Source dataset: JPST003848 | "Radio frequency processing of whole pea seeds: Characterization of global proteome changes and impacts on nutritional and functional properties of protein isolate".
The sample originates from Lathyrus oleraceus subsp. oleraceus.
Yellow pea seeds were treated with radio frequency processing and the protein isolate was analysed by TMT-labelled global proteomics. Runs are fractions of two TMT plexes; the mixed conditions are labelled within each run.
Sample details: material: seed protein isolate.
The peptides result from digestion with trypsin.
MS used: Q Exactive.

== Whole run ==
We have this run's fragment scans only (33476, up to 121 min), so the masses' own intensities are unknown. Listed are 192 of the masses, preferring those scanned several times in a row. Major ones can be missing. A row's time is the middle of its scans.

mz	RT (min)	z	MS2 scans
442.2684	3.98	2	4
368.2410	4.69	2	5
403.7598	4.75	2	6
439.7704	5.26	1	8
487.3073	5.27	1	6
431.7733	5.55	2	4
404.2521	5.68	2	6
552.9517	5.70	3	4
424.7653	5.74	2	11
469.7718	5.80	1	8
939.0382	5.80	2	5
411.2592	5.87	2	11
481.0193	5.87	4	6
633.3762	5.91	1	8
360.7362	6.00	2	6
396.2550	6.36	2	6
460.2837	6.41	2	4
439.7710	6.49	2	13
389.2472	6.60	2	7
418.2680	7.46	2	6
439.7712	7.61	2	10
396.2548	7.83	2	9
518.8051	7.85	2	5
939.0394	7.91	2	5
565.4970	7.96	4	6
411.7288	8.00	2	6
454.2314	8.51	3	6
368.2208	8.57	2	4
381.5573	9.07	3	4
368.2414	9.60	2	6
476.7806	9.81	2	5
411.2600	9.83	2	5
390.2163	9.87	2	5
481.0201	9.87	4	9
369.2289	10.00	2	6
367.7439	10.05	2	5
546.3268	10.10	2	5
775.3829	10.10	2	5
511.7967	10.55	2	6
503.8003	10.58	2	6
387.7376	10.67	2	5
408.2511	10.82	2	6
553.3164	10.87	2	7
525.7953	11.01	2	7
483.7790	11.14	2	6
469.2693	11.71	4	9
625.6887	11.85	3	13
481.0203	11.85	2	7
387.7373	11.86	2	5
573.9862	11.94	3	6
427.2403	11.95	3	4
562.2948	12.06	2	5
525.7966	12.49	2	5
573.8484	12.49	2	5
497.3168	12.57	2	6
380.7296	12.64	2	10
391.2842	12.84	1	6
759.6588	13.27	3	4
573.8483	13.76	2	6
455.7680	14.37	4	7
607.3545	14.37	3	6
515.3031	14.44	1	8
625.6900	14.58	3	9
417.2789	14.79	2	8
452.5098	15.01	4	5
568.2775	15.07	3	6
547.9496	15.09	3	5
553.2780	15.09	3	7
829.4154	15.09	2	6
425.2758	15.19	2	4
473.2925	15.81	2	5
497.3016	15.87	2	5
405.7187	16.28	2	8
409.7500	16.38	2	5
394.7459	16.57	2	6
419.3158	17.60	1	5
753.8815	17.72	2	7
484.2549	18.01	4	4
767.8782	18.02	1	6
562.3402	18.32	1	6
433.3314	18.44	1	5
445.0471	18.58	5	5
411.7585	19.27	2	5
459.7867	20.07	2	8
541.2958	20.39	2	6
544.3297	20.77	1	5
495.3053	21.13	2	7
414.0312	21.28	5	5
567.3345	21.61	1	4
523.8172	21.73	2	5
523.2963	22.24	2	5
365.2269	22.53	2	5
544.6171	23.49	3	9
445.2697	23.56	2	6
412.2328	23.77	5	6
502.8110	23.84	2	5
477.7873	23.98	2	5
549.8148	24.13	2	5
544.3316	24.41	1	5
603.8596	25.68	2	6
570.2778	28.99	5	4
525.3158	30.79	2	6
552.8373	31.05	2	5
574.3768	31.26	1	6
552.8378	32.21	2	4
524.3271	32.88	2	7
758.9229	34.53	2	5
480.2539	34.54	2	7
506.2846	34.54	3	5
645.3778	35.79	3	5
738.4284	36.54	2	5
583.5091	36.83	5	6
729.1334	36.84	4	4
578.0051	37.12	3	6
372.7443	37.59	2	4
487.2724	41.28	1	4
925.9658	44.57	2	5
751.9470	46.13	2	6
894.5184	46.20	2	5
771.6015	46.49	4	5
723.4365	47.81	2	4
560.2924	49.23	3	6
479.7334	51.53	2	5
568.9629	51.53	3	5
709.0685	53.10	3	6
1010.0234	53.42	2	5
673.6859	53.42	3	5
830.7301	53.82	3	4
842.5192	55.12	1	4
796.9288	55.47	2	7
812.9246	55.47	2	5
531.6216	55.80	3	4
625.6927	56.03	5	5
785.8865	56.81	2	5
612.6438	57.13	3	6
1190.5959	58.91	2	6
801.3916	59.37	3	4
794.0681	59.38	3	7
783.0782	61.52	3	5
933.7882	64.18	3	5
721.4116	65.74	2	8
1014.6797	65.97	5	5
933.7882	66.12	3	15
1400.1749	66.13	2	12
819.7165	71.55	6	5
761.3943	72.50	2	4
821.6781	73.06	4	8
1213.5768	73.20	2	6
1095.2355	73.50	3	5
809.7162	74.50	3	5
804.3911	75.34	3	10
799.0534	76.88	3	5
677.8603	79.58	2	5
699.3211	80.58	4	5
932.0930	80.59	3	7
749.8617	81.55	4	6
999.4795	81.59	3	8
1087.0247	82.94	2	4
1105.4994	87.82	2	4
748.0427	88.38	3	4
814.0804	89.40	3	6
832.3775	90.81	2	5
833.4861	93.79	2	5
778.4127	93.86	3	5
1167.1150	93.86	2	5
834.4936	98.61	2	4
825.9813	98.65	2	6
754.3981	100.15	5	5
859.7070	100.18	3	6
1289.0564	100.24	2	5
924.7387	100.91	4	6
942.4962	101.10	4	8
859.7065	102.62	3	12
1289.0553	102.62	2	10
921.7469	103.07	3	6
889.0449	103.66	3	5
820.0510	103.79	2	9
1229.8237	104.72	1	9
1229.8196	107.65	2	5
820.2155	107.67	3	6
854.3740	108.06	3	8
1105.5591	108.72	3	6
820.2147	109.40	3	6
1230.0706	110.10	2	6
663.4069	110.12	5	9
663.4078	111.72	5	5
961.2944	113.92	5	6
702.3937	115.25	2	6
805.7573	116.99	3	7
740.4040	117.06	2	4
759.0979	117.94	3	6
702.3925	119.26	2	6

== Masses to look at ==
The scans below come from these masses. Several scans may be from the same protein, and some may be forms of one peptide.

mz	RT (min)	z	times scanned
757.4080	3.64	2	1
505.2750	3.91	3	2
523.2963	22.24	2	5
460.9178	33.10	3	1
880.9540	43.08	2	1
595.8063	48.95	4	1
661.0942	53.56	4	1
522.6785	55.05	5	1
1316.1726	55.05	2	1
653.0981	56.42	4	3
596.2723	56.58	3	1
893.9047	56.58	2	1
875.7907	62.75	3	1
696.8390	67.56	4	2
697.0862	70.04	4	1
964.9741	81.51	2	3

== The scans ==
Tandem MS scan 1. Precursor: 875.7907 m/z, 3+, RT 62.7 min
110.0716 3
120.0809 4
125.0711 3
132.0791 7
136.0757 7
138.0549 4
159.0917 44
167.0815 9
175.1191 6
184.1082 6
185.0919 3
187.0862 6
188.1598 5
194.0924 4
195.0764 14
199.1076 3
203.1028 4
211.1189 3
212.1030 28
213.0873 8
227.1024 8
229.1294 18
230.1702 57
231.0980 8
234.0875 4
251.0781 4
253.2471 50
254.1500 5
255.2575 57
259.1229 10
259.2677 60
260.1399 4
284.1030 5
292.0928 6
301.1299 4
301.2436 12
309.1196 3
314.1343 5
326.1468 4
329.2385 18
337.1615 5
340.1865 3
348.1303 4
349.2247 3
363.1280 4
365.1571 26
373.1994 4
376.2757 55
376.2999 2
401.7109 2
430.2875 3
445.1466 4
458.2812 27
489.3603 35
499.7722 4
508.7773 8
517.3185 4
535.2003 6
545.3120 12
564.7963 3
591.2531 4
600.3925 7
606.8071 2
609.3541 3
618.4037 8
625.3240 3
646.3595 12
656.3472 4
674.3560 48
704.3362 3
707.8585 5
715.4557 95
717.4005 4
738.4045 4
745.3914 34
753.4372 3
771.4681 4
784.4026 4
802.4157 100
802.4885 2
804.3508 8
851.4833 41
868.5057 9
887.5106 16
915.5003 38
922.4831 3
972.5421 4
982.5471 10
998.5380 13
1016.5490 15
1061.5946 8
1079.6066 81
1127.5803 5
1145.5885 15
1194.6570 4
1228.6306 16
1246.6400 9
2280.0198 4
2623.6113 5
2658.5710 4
Potential peptides:
1. [+229.1629]-VESEAGLTETWNPNH[+15.9949]PELK[+229.1629] | medium
Protein: Legumin J (LEGJ, P05692), if the peptide is right
Assigned peaks:
ion	m/z
b6	802.42
y4	715.46
y7	1079.61
intact tag	230.17
y1	376.28
b4	674.36
imm(W)	159.09
y5-NH3	851.48
b7	915.50
y2	489.36
b5	745.39
int NP	212.10
b2	458.28
int PNH[+15.9949]	365.16
b1	329.24
b10-H2O	1228.63
b8	1016.55
b9	1145.59
b8-H2O	998.54
a1	301.24
a4	646.36
b3	545.31
y6	982.55
b10	1246.64
y5	868.51
y7-H2O	1061.59
int TE-H2O	213.09
y3	618.40
int TE	231.10
int PE	227.10
y3-H2O	600.39
int NP-CO	184.11
b9-H2O	1127.58
a5	717.40
b4-H2O	656.35
int WN	301.13
a3	517.32
int TE-CO	203.10
b6-H2O	784.40
int PNH[+15.9949]PE	591.25
int NPN	326.15
int PE-CO	199.11
y4-H2O²⁺	349.22
imm(H)	110.07
int PNH[+15.9949]PEL	704.34
a2	430.29
int PEL	340.19

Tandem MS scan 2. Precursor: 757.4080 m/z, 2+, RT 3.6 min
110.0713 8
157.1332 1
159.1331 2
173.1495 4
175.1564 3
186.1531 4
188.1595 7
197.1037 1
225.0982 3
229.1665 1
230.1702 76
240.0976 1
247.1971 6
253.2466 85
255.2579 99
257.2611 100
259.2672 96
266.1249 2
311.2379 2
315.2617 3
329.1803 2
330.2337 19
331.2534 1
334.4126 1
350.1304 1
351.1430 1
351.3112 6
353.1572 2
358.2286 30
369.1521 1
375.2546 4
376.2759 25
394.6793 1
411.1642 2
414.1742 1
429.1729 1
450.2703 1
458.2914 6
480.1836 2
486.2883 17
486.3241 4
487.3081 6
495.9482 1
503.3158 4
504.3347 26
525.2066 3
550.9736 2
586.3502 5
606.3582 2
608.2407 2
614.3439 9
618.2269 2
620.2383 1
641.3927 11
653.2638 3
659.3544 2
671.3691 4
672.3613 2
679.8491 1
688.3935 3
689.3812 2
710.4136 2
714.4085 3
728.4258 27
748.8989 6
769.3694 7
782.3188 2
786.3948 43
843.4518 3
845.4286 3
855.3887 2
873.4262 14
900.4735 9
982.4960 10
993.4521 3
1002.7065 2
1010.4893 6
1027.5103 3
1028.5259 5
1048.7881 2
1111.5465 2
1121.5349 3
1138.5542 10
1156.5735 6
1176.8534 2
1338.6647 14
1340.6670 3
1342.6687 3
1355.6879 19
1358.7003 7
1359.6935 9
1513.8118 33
Potential peptides:
1. [+229.1629]-QQQGDSHQK[+229.1629] | high
Protein: Legumin J (LEGJ, P05692)
Assigned peaks:
ion	m/z
intact tag	230.17
b5	786.39
p	1513.81
b1	358.23
y4	728.43
y2	504.33
y1	376.28
a1	330.23
b2	486.29
b6	873.43
y3	641.39
b8	1138.55
a7	982.50
b3	614.34
y6	900.47
imm(H)	110.07
b5-NH3	769.37
b7	1010.49
y2-NH3	487.31
p-NH3²⁺	748.90
a2	458.29
a3	586.35
y7	1028.53
b4	671.37
y2-H2O	486.32
a6	845.43
y5	843.45
b7-NH3	993.45
y4-H2O	710.41
int SHQ	353.16
int QQGD	429.17

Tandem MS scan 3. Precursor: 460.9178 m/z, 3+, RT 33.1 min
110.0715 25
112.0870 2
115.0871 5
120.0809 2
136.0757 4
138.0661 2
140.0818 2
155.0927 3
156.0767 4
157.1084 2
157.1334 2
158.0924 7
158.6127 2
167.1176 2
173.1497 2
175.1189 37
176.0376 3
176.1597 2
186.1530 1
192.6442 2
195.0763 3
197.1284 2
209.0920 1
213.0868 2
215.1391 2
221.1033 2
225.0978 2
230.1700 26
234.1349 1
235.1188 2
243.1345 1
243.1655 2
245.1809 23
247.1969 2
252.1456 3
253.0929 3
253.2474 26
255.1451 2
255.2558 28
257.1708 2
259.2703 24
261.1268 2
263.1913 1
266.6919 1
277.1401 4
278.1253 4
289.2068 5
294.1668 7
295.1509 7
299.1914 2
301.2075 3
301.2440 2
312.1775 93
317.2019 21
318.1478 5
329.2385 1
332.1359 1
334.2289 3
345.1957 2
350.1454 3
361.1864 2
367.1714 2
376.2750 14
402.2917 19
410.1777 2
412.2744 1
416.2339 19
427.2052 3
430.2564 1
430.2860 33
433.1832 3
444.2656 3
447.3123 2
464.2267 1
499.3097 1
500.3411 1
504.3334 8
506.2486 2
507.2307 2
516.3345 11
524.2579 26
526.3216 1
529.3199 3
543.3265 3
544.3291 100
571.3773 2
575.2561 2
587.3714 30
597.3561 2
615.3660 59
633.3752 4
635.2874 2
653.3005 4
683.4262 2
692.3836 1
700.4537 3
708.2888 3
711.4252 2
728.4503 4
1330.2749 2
Potential peptides:
1. [+229.1629]-SINALEPDHR | high
Protein: Legumin J (LEGJ, P05692)
Assigned peaks:
ion	m/z
b3	544.33
y2	312.18
b4	615.37
y1	175.12
b2	430.29
a4	587.37
y4	524.26
intact tag	230.17
imm(H)	110.07
b1	317.20
a2	402.29
a3	516.33
y1-NH3	158.09
y2-H2O	294.17
y2-NH3	295.15
a1	289.21
y5-H2O²⁺	318.15
b5	728.45
y5	653.30
y3	427.21
int DH	253.09
a5	700.45
int PDH	350.15
y1-H2O	157.11
imm(R-NH3)	112.09
y3-NH3	410.18
b5-NH3	711.43
int DH-CO	225.10
int LE-CO	215.14
int PD	213.09
b4-H2O	597.36
y4-NH3	507.23
y4-H2O	506.25
y5-H2O	635.29
b3-H2O	526.32
b2-H2O	412.27
int LE	243.13

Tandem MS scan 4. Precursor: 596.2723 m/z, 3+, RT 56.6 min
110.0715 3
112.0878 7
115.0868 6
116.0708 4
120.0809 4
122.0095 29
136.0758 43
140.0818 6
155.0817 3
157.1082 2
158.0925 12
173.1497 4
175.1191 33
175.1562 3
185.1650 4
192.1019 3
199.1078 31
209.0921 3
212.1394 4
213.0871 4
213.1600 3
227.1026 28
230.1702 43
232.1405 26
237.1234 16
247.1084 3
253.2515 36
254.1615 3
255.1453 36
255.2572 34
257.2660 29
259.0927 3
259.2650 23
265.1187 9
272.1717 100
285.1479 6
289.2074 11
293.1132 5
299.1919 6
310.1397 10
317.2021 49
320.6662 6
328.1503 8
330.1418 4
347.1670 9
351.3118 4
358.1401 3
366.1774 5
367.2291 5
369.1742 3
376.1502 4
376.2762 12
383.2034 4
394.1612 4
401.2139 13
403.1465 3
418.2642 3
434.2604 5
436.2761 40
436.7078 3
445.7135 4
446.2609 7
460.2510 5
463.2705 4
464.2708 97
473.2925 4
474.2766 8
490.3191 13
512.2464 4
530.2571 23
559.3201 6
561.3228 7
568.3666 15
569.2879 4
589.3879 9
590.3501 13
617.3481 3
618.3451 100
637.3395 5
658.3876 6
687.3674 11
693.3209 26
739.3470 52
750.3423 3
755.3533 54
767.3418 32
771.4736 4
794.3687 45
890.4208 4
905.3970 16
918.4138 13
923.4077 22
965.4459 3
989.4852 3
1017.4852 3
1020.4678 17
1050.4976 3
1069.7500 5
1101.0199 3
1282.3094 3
Potential peptides:
1. [+229.1629]-SFPGC[+45.9877]PETYEEPR | fairly high
Protein: Legumin J (LEGJ, P05692)
Assigned peaks:
ion	m/z
b4	618.35
y2	272.17
b2	464.27
a5	739.35
b1	317.20
y6	794.37
intact tag	230.17
imm(Y)	136.08
a2	436.28
y2-NH3	255.15
y1	175.12
b5	767.34
int PE-CO	199.11
int PE	227.10
y5	693.32
y4	530.26
y7	923.41
y8	1020.47
int TY-CO	237.12
y7-H2O	905.40
y3	401.21
a4	590.35
y1-NH3	158.09
a1	289.21
int PET-H2O	310.14
int TY	265.12
y5²⁺	347.17
int PET	328.15
b2-H2O	446.26
imm(R-NH3)	112.09
b3	561.32
int YE	293.11
y4-H2O	512.25
int ETY-H2O	376.15
imm(F)	120.08
int ETY	394.16
y3-H2O	383.20
int PE-H2O	209.09
int EE	259.09
int PG	155.08
int TY-H2O	247.11
y2-H2O	254.16
y1-H2O	157.11

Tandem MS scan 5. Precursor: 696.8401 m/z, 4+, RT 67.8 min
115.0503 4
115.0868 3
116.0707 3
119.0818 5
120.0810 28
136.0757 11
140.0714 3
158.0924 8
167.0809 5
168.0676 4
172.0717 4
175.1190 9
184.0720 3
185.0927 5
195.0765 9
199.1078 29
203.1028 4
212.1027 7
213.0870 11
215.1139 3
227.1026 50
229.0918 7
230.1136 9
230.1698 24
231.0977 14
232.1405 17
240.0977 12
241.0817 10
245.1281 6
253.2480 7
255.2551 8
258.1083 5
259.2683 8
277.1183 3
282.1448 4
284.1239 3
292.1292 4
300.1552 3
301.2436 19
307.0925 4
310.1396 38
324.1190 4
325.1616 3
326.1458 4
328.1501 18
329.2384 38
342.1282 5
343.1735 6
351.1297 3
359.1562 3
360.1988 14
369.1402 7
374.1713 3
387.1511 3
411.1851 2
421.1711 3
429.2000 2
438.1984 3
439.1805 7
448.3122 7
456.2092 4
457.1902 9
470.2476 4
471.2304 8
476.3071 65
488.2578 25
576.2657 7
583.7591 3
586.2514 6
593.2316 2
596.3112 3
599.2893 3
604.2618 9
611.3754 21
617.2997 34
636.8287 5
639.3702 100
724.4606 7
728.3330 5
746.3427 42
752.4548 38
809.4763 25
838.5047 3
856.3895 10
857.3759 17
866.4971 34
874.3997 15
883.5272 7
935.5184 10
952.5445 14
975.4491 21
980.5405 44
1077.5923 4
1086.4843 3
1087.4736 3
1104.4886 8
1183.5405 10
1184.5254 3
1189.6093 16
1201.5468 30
Potential peptides:
1. [+229.1629]-VFYLGGNPETEFPETQEEQQGR | high
Protein: Legumin J (LEGJ, P05692) (or a close relative)
Assigned peaks:
ion	m/z
b3	639.37
b2	476.31
int PE	227.10
b7	980.54
y6	746.34
b1	329.24
b4	752.45
int PET-H2O	310.14
b6	866.50
y5	617.30
y10	1201.55
int PE-CO	199.11
imm(F)	120.08
y4	488.26
b5	809.48
intact tag	230.17
y8	975.45
a3	611.38
a1	301.24
int PET	328.15
y7-NH3	857.38
y2	232.14
b9-NH3	1189.61
y7	874.40
y3	360.20
int ET	231.10
a7	952.54
int QE-H2O	240.10
imm(Y)	136.08
int ET-H2O	213.09
y7-H2O	856.39
y10-H2O	1183.54
y1	175.12
int TQ	230.11
int PETEF	604.26
int PETE	457.19
y4-NH3	471.23
y1-NH3	158.09
y9	1104.49
int NP	212.10
a2	448.31
int GGN	229.09
a4	724.46
int QEE-H2O	369.14
int FP	245.13
y3-NH3	343.17
int QE	258.11
y6-H2O	728.33
int GG	115.05
int PETQ	456.21
int GN	172.07
int ET-CO	203.10
y4-H2O	470.25
b8	1077.59
int GGNP	326.15
y9-H2O	1086.48
y5-H2O	599.29
y2-NH3	215.11
y10-NH3	1184.53
int EFP	374.17
int ETQ	359.16
a6	838.50
int EF	277.12
int QEE	387.15
y9-NH3	1087.47

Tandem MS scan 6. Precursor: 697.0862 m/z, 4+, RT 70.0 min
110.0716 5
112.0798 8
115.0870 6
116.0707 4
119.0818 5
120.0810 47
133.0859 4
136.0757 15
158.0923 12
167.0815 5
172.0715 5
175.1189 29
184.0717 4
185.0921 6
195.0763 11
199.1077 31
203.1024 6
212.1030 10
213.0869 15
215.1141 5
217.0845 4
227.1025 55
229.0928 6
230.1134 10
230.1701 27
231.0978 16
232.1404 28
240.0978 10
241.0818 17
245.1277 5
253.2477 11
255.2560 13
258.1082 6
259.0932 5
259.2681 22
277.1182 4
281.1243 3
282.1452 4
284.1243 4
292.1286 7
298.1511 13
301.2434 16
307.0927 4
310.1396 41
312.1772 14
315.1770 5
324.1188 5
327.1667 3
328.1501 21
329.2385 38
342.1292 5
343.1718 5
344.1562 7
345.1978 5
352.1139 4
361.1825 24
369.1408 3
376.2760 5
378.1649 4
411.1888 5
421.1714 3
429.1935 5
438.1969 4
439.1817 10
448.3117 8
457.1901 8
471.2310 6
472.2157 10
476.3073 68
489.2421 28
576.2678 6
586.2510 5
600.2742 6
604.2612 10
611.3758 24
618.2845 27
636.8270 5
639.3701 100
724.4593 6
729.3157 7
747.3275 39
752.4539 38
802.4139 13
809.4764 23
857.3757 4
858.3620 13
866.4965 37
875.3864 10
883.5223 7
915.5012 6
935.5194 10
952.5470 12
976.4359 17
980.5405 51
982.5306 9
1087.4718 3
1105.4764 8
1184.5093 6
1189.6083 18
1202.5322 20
Relative to scan 5, this peptide measures about 0.98 Da heavier. Recurring here: scan 5's b2, b3, b4, b5, b6, b7, y1 and y2. Shifted by that mass: scan 5's y3 to 361.18, y4 to 489.24, y5 to 618.28, y6 to 747.33, y7 to 875.39.
Potential peptides:
1. [+229.1629]-VFYLGGNPETEFPETQEEQQ[+0.9840]GR | high
Protein: Legumin J (LEGJ, P05692) (or a close relative)
Assigned peaks:
ion	m/z
b3	639.37
b2	476.31
int PE	227.10
b7	980.54
imm(F)	120.08
int PET-H2O	310.14
y6	747.33
b1	329.24
b4	752.45
b6	866.50
int PE-CO	199.11
y1	175.12
y2	232.14
y4	489.24
y5	618.28
intact tag	230.17
a3	611.38
y3	361.18
b5	809.48
int PET	328.15
y10	1202.53
b9-NH3	1189.61
int EE-H2O	241.08
y8	976.44
a1	301.24
int ET	231.10
int ET-H2O	213.09
imm(Y)	136.08
y7-NH3	858.36
a7	952.55
y1-NH3	158.09
int NP	212.10
int TQ	230.11
y7	875.39
int PETEF	604.26
y4-NH3	472.22
int QE-H2O	240.10
a2	448.31
y9	1105.48
int PETE	457.19
y3-NH3	344.16
y6-H2O	729.32
int QE	258.11
a4	724.46
int GGN	229.09
int ET-CO	203.10
y10-H2O	1184.51
y4-H2O	471.23
y5-H2O	600.27
y7-H2O²⁺	429.19
int GN	172.07
y3-H2O	343.17
y4²⁺	245.13
int EE	259.09
y2-NH3	215.11
y7²⁺	438.20
y7-H2O	857.38
int TEF	378.16
int EF	277.12
y9-H2O	1087.47

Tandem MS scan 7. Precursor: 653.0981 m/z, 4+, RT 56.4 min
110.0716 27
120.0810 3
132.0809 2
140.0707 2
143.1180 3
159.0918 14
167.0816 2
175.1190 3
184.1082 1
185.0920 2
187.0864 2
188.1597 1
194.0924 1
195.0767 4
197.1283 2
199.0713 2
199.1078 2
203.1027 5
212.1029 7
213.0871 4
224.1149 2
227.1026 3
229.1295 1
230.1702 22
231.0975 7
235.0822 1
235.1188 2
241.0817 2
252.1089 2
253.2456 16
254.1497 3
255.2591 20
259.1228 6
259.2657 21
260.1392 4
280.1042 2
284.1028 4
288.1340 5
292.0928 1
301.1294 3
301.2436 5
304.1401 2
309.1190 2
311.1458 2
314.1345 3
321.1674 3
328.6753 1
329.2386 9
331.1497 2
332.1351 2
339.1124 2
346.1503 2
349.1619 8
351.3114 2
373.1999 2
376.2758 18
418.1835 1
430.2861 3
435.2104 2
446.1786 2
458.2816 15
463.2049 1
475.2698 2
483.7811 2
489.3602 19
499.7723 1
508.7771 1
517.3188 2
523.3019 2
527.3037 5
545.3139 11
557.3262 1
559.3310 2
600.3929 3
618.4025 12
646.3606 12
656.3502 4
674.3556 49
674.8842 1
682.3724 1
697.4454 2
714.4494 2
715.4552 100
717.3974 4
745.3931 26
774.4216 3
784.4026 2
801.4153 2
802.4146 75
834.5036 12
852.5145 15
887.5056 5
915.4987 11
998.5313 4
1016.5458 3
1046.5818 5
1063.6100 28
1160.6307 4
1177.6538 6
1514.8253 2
Potential peptides:
1. [+229.1629]-VESEAGLTETWNPNHPELK[+229.1629] | high
Protein: Legumin J (LEGJ, P05692)
Assigned peaks:
ion	m/z
y4	715.46
b6	802.41
b4	674.36
y7	1063.61
imm(H)	110.07
b5	745.39
intact tag	230.17
y2	489.36
y1	376.28
b2	458.28
y5	852.51
imm(W)	159.09
y5-H2O	834.50
a4	646.36
y3	618.40
b7	915.50
b3	545.31
b1	329.24
int PNH	349.16
int TE	231.10
int NP	212.10
y8	1177.65
y7-NH3	1046.58
a7	887.51
a1	301.24
b3-H2O	527.30
int TE-CO	203.10
int TW	288.13
b4-H2O	656.35
a5	717.40
b8-H2O	998.53
y8-NH3	1160.63
int TE-H2O	213.09
int TW-CO	260.14
int PE	227.10
y3-H2O	600.39
a2	430.29
int WN	301.13
a6	774.42
b8	1016.55
y6²⁺	483.78
b6-H2O	784.40
int HP	235.12
int PE-CO	199.11
int NH	252.11
a3	517.32
y7-H2O²⁺	523.30
y4-H2O	697.45
int NH-CO	224.11
y6-NH3²⁺	475.27
int NP-CO	184.11
int NPNH	463.20
y9²⁺	682.37

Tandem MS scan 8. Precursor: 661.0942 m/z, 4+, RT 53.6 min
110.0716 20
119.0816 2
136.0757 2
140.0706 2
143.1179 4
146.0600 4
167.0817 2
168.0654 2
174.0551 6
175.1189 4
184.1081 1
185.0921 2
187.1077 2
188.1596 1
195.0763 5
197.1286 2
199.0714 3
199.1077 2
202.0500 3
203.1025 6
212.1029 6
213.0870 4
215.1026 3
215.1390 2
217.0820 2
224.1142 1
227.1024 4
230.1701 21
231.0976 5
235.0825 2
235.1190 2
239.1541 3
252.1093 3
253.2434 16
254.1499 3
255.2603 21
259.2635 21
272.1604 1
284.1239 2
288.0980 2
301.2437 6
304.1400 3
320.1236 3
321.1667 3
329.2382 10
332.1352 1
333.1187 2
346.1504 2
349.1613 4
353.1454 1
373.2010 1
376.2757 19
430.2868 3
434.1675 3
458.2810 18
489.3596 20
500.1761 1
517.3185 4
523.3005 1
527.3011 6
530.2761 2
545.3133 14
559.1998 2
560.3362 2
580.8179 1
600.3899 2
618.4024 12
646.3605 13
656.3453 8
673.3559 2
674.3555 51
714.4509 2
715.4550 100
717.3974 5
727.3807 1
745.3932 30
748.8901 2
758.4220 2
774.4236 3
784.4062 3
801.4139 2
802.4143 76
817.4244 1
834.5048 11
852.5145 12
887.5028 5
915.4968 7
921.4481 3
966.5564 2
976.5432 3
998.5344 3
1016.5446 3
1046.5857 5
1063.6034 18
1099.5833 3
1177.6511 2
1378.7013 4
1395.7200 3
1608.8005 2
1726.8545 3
Against scan 7, the neutral mass is about 31.98 Da heavier. The peaks in common include that scan's b8, y1, y2, y3, y4, y5, y7 and y8.
Potential peptides:
1. [+229.1629]-VESEAGLTETW[+31.9898]NPNHPELK[+229.1629] | fairly high
Protein: Legumin J (LEGJ, P05692)
Assigned peaks:
ion	m/z
y4	715.46
b6	802.41
b4	674.36
b5	745.39
intact tag	230.17
imm(H)	110.07
y2	489.36
y1	376.28
y7	1063.60
b2	458.28
b3	545.31
a4	646.36
y3	618.40
y5	852.51
y5-H2O	834.50
b1	329.24
b4-H2O	656.35
b7	915.50
int NP	212.10
int TE-CO	203.10
b3-H2O	527.30
a1	301.24
a7	887.50
y7-NH3	1046.59
a5	717.40
int TE	231.10
int PE	227.10
a3	517.32
int PNH	349.16
y9-NH3	1378.70
int TE-H2O	213.09
b8-H2O	998.53
b8	1016.54
b6-H2O	784.41
int TW[+31.9898]	320.12
int TW[+31.9898]N	434.17
y9	1395.72
a2	430.29
int ES-H2O	199.07
y12	1726.85
a6	774.42
int NH	252.11
int GLT-H2O	254.15
y3-H2O	600.39
int HP	235.12
int PE-CO	199.11
y10²⁺	748.89
int LT	215.14
int W[+31.9898]N	333.12
int LT-H2O	197.13
y6	966.56
y8	1177.65
int ES	217.08
y8-NH3²⁺	580.82
b5-H2O	727.38
int GLT	272.16
int NP-CO	184.11
int NH-CO	224.11
y7-H2O²⁺	523.30

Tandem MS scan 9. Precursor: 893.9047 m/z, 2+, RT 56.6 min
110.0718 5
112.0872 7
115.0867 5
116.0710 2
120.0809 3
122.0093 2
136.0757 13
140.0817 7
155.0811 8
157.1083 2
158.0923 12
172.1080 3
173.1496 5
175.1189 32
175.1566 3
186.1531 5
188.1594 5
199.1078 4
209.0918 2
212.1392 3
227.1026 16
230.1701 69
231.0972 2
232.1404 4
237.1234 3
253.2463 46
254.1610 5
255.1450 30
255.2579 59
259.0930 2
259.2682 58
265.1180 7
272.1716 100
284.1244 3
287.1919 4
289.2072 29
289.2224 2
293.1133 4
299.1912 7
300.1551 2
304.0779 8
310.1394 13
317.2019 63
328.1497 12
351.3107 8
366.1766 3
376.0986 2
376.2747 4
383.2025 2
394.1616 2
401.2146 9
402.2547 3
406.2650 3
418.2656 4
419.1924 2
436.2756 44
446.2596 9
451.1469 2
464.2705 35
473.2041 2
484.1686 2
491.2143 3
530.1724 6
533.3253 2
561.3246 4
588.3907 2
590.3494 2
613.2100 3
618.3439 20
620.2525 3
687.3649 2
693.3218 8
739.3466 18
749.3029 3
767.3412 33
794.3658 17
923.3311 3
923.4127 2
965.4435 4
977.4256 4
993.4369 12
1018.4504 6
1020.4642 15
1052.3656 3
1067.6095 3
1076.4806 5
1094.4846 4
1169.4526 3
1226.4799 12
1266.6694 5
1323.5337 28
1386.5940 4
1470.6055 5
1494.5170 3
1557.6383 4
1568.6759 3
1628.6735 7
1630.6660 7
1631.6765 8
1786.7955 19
Same neutral mass as scan 4, in a different charge state and at about the same time. The peaks in common include that scan's b5, y1, y2, y3, y5, y6, y7 and y8.
Potential peptides:
1. [+229.1629]-SFPGC[+45.9877]PETYEEPR | fairly high
Protein: Legumin J (LEGJ, P05692)
Assigned peaks:
ion	m/z
y2	272.17
intact tag	230.17
b1	317.20
a2	436.28
b2	464.27
b5	767.34
y1	175.12
y2-NH3	255.15
a1	289.21
y11	1323.53
b4	618.34
p	1786.80
a5	739.35
y6	794.37
int PE	227.10
y8	1020.46
imm(Y)	136.08
int PET-H2O	310.14
b7	993.44
y1-NH3	158.09
int PET	328.15
y10	1226.48
b2-H2O	446.26
y3	401.21
int PG	155.08
y5	693.32
int PGC[+45.9877]	304.08
int TY	265.12
imm(R-NH3)	112.09
int PGC[+45.9877]PE	530.17
y12	1470.61
y2-H2O	254.16
b8-H2O	1076.48
b3	561.32
int PE-CO	199.11
int YE	293.11
b10	1386.59
a7	965.44
b8	1094.48
int PETYE	620.25
int PETYEE	749.30
imm(F)	120.08
int TY-CO	237.12
y9	1169.45
int PETY	491.21
a4	590.35
int ETY	394.16
y7	923.41
y3-H2O	383.20
int ET	231.10
y1-H2O	157.11
int C[+45.9877]PE	376.10
int EE	259.09
int FPGC[+45.9877]	451.15
a3	533.33
int PE-H2O	209.09

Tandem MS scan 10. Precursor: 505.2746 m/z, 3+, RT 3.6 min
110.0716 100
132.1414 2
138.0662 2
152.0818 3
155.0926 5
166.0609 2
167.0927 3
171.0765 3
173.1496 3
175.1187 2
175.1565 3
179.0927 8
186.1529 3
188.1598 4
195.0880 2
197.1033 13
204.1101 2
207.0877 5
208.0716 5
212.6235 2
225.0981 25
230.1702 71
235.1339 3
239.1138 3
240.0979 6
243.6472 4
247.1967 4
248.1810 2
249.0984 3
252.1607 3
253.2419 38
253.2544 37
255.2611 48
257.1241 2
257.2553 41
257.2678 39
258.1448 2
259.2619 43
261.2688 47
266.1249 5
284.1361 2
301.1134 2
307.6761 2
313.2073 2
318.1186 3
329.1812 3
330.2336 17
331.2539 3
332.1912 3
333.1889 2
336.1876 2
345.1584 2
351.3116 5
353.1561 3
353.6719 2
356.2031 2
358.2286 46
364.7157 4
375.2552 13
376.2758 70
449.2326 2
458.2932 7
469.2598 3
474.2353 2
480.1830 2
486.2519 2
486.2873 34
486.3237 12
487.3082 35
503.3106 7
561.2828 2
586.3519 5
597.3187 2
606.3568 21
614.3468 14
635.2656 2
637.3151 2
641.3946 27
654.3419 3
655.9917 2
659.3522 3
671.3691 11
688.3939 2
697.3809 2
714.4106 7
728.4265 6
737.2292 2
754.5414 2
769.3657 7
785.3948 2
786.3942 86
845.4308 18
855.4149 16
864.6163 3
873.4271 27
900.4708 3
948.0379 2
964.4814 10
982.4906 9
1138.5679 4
Same neutral mass as scan 2, in a different charge state and at about the same time. The peaks in common include that scan's b3, b4, b5, b6, y1, y3, y4 and y6.
Potential peptides:
1. [+229.1629]-QQQGDSHQK[+229.1629] | high
Protein: Legumin J (LEGJ, P05692)
Assigned peaks:
ion	m/z
imm(H)	110.07
b5	786.39
intact tag	230.17
y1	376.28
b1	358.23
y2-NH3	487.31
b2	486.29
b6	873.43
y3	641.39
int SH	225.10
a6	845.43
a1	330.23
b6-H2O	855.41
b3	614.35
int SH-CO	197.10
y2-H2O	486.32
b4	671.37
b5-NH3	769.37
a2	458.29
y4	728.43
a3	586.35
int SH-H2O	207.09
int HQ	266.12
y4²⁺	364.72
int SHQ	353.16
y6	900.47
b4-NH3	654.34
b2-NH3	469.26
int QQ	257.12
int QGD	301.11
y4-NH3²⁺	356.20
b3-NH3	597.32

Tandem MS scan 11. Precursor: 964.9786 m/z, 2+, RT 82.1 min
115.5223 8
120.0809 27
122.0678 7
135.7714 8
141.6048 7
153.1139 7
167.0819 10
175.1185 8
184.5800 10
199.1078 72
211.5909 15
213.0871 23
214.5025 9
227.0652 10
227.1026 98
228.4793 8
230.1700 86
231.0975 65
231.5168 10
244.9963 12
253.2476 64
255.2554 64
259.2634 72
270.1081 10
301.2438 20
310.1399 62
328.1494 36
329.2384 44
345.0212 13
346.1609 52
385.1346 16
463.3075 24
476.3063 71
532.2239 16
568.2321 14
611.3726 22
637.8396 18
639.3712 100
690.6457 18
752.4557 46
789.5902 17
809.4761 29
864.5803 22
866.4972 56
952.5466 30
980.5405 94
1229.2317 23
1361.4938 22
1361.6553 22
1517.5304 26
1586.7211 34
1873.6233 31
Compared with scan 5, this peptide measures about 855.39 Da lighter. The peaks in common include that scan's b1, b2, b3, b4, b5, b6 and b7. Moved by the same mass: scan 5's y10 to 346.16 (y3 here).
Potential peptides:
1. [+229.1629]-VFYLGGNPETEFPET | high
Protein: Legumin J (LEGJ, P05692) (or a close relative)
Assigned peaks:
ion	m/z
b3	639.37
b7	980.54
intact tag	230.17
b2	476.31
y2-H2O	231.10
b6	866.50
y3	346.16
b4	752.46
b1	329.24
y3-H2O	328.15
a7	952.55
b5	809.48
imm(F)	120.08
a3	611.37
a1	301.24

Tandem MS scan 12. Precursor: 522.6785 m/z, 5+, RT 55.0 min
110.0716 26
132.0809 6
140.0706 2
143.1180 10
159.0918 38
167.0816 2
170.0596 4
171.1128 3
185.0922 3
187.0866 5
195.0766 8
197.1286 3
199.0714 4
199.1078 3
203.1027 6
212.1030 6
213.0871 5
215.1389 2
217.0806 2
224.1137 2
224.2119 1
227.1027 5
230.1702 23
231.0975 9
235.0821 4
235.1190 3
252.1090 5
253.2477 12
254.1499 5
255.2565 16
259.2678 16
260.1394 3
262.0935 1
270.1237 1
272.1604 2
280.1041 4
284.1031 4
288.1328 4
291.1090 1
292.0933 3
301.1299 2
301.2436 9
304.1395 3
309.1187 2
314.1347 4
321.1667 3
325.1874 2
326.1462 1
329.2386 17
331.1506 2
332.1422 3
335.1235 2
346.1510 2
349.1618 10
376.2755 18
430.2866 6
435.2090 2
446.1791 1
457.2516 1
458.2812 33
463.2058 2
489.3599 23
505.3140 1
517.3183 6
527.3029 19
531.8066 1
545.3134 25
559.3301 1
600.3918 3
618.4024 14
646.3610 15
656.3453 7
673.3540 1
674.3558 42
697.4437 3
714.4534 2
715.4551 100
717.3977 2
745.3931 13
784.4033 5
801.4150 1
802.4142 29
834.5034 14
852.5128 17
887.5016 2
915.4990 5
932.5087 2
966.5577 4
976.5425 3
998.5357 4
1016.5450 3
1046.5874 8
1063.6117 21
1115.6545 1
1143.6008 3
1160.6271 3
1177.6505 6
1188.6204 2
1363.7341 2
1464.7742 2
The same neutral mass as scan 7, in a different charge state. Recurring here: scan 7's b8, y1, y2, y3, y4, y5, y7 and y8.
Potential peptides:
1. [+229.1629]-VESEAGLTETWNPNHPELK[+229.1629] | high
Protein: Legumin J (LEGJ, P05692)
Assigned peaks:
ion	m/z
y4	715.46
b4	674.36
imm(W)	159.09
b2	458.28
b6	802.41
imm(H)	110.07
b3	545.31
y2	489.36
intact tag	230.17
y7	1063.61
b3-H2O	527.30
y1	376.28
y5	852.51
b1	329.24
a4	646.36
y3	618.40
y5-H2O	834.50
b5	745.39
int PNH	349.16
int GL-CO	143.12
a1	301.24
int TE	231.10
y7-NH3	1046.59
b4-H2O	656.35
int TE-CO	203.10
y8	1177.65
int NP	212.10
a3	517.32
a2	430.29
int GLT-H2O	254.15
b6-H2O	784.40
int TE-H2O	213.09
b7	915.50
int NH	252.11
int PE	227.10
b8-H2O	998.54
int ES-H2O	199.07
y6	966.56
int TW	288.13
int TW-CO	260.14
int PE-CO	199.11
y8-NH3	1160.63
int GL	171.11
y4-H2O	697.44
int LT-H2O	197.13
y3-H2O	600.39
int HP	235.12
b8	1016.55
int NH-CO	224.11
int GLT	272.16
int ES	217.08
int LT	215.14
a5	717.40
y9	1363.73
y10	1464.77
int NPNH	463.21
int WN	301.13
a7	887.50
int NPN	326.15
int TW-H2O	270.12

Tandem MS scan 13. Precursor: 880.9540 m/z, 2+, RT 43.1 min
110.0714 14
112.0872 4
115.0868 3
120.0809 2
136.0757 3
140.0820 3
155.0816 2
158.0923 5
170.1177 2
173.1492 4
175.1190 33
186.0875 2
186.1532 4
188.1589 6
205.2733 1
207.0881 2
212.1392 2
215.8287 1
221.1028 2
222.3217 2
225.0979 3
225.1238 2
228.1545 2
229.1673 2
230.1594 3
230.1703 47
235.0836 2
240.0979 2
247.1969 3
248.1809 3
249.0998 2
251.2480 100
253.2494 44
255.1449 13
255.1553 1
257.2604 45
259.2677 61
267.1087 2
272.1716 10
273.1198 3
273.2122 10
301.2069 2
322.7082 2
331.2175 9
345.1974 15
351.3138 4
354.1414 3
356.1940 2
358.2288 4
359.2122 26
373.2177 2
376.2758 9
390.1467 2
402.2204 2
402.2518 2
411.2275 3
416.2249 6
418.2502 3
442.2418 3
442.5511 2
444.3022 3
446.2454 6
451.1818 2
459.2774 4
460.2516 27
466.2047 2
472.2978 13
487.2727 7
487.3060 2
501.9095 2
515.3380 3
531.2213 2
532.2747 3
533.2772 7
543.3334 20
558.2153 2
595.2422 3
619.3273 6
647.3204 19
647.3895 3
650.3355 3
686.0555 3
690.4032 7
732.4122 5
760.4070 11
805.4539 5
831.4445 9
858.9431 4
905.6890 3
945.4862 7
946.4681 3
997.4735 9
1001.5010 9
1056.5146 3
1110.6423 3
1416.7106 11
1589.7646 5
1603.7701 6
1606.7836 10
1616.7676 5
Potential peptides:
1. [+229.1629]-DTSNIANQLDSTPR | high
Protein: Legumin J (LEGJ, P05692) (or a close relative)
Assigned peaks:
ion	m/z
intact tag	230.17
y1	175.12
y4	460.25
b4	647.32
b1	345.20
y2-NH3	255.14
b5	760.41
y13	1416.71
y2	272.17
b6	831.44
y9	1001.50
b3	533.28
b7	945.49
a4	619.33
b2	446.25
a5	732.41
y1-NH3	158.09
imm(R-NH3)	112.09
b8-NH3	1056.51
a2	418.25
y4-H2O	442.24
y3-NH3	356.19
y3	373.22

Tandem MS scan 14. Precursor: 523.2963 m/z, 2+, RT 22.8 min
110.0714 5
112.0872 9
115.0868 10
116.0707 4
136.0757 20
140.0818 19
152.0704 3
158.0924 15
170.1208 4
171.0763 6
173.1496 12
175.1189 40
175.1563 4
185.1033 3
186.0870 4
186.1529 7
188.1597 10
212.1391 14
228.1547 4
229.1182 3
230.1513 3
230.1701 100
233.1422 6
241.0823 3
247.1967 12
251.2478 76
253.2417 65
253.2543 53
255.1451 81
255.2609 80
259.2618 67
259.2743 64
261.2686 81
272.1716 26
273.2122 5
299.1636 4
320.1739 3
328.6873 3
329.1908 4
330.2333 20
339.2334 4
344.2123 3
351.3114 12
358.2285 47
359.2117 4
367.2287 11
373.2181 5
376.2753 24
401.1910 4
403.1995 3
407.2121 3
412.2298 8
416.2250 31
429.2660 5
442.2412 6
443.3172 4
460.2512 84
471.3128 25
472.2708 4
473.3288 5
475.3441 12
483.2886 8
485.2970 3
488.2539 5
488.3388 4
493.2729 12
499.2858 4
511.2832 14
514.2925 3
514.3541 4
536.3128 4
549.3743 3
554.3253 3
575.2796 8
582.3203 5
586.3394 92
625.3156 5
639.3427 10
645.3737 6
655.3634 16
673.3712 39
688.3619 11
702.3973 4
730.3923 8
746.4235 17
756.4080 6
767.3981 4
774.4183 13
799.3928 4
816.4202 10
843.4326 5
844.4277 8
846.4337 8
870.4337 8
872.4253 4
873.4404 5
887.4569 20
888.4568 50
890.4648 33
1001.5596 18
Relative to scan 13, this peptide measures about 715.32 Da lighter. Recurring here: that scan's y1, y2, y3 and y4.
Potential peptides:
1. [+229.1629]-QLDSTPR | high
Protein: Legumin J (LEGJ, P05692) (or a close relative)
Assigned peaks:
ion	m/z
intact tag	230.17
b3	586.34
y4	460.25
y2-NH3	255.15
b1	358.23
y1	175.12
b4	673.37
y2	272.17
b2	471.31
a1	330.23
a5	746.42
b4-H2O	655.36
y1-NH3	158.09
b5	774.42
y6	688.36
imm(R-NH3)	112.09
y5	575.28
y4-H2O	442.24
b5-H2O	756.41
a4	645.37
y3	373.22
a2	443.32
p-H2O²⁺	514.29

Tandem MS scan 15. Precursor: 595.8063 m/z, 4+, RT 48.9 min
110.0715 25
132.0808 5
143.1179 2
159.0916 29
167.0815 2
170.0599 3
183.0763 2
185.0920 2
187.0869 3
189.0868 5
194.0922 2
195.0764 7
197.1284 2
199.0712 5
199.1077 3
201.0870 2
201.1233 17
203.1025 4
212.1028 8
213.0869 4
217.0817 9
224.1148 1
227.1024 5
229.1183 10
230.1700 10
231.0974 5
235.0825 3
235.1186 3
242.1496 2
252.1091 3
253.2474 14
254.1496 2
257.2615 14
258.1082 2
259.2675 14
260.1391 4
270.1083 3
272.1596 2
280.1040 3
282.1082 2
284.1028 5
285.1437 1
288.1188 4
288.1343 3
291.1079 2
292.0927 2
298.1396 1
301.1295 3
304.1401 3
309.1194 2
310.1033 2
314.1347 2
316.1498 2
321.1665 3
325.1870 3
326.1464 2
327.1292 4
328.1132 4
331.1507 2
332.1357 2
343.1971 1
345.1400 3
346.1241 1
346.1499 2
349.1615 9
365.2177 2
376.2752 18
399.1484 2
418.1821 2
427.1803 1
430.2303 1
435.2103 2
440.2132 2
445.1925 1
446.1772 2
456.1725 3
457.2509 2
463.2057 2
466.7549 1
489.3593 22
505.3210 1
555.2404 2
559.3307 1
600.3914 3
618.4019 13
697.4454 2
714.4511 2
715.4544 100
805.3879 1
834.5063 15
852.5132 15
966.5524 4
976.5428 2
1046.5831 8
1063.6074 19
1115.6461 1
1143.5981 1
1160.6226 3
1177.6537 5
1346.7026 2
Against scan 12, the neutral mass is about 229.16 Da lighter. Shared peaks include scan 12's y1, y2, y3, y4, y5, y6, y7 and y8. Shifted by that mass: that scan's b2 to 229.12, b3 to 316.15, b4 to 445.19.
Potential peptides:
1. VESEAGLTETWNPNHPELK[+229.1629] | high
Protein: Legumin J (LEGJ, P05692)
Assigned peaks:
ion	m/z
y4	715.45
imm(W)	159.09
imm(H)	110.07
y2	489.36
y7	1063.61
y1	376.28
a2	201.12
y5-H2O	834.51
y5	852.51
y3	618.40
intact tag	230.17
b2	229.12
int ES	217.08
int PNH	349.16
y7-NH3	1046.58
int NP	212.10
int ES-CO	189.09
int TE	231.10
y8	1177.65
int ES-H2O	199.07
int PE	227.10
y6	966.55
int TE-H2O	213.09
int TW-CO	260.14
int SEA	288.12
int ESE-H2O	328.11
int TE-CO	203.10
int TW	288.13
int NH	252.11
int SEAG	345.14
int HP	235.12
y3-H2O	600.39
y8-NH3	1160.62
int SEA-H2O	270.11
int PE-CO	199.11
int WN	301.13
int GLT-H2O	254.15
int EA	201.09
int NPNH	463.21
y9-NH3	1346.70
int GLT	272.16
int NPN	326.15
int EAG	258.11
int EA-H2O	183.08
y4-H2O	697.45
b6-H2O	555.24
b3	316.15
int AGL	242.15
int NH-CO	224.11
b3-H2O	298.14
b4-H2O	427.18
int ESE	346.12
int AGLT	343.20
b4	445.19

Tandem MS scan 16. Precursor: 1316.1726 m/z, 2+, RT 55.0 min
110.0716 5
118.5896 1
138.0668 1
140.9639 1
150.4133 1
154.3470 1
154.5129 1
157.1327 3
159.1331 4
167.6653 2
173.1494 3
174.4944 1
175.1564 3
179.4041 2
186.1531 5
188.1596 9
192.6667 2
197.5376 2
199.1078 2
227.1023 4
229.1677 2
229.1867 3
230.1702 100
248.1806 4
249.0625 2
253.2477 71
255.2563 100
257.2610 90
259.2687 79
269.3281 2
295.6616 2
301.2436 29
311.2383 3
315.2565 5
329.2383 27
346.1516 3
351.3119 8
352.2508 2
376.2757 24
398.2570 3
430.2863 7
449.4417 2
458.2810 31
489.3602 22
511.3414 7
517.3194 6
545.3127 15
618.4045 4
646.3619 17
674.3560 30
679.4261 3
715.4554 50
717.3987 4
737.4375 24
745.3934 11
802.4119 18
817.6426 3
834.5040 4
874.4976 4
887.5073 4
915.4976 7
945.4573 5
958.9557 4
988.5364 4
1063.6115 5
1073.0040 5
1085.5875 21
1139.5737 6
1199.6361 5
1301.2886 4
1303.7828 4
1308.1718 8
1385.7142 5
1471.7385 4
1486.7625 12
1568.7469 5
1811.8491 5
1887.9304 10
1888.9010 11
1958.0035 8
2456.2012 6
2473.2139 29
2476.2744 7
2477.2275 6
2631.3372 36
Potential peptides: no reliable match

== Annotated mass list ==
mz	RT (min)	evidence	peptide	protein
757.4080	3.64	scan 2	[+229.1629]-QQQGDSHQK[+229.1629]	LEGJ
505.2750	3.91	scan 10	[+229.1629]-QQQGDSHQK[+229.1629]	LEGJ
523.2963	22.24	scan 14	[+229.1629]-QLDSTPR	LEGJ (or a close relative)
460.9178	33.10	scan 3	[+229.1629]-SINALEPDHR	LEGJ
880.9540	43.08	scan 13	[+229.1629]-DTSNIANQLDSTPR	LEGJ (or a close relative)
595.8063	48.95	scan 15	VESEAGLTETWNPNHPELK[+229.1629]	LEGJ
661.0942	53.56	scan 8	[+229.1629]-VESEAGLTETW[+31.9898]NPNHPELK[+229.1629]	LEGJ
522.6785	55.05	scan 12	[+229.1629]-VESEAGLTETWNPNHPELK[+229.1629]	LEGJ
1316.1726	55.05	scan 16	unassigned	-
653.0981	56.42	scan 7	[+229.1629]-VESEAGLTETWNPNHPELK[+229.1629]	LEGJ
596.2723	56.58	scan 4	[+229.1629]-SFPGC[+45.9877]PETYEEPR	LEGJ
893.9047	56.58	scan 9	[+229.1629]-SFPGC[+45.9877]PETYEEPR	LEGJ
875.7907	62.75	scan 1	[+229.1629]-VESEAGLTETWNPNH[+15.9949]PELK[+229.1629] (uncertain)	LEGJ, if the peptide is right
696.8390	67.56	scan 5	[+229.1629]-VFYLGGNPETEFPETQEEQQGR	LEGJ (or a close relative)
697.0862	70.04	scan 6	[+229.1629]-VFYLGGNPETEFPETQEEQQ[+0.9840]GR	LEGJ (or a close relative)
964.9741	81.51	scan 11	[+229.1629]-VFYLGGNPETEFPET	LEGJ (or a close relative)

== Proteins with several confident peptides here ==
- Scans 2, 3, 4, 5, 6, 7, 8, 9, 10, 11, 12, 13, 14 and 15: 8 peptides of Legumin J (LEGJ, P05692). These scans cover residues 37-65, 105-117, 127-135 and 170-205 of its 503 residues. 4 of the peptides could also come from a close relative. Scan 1 may belong here too.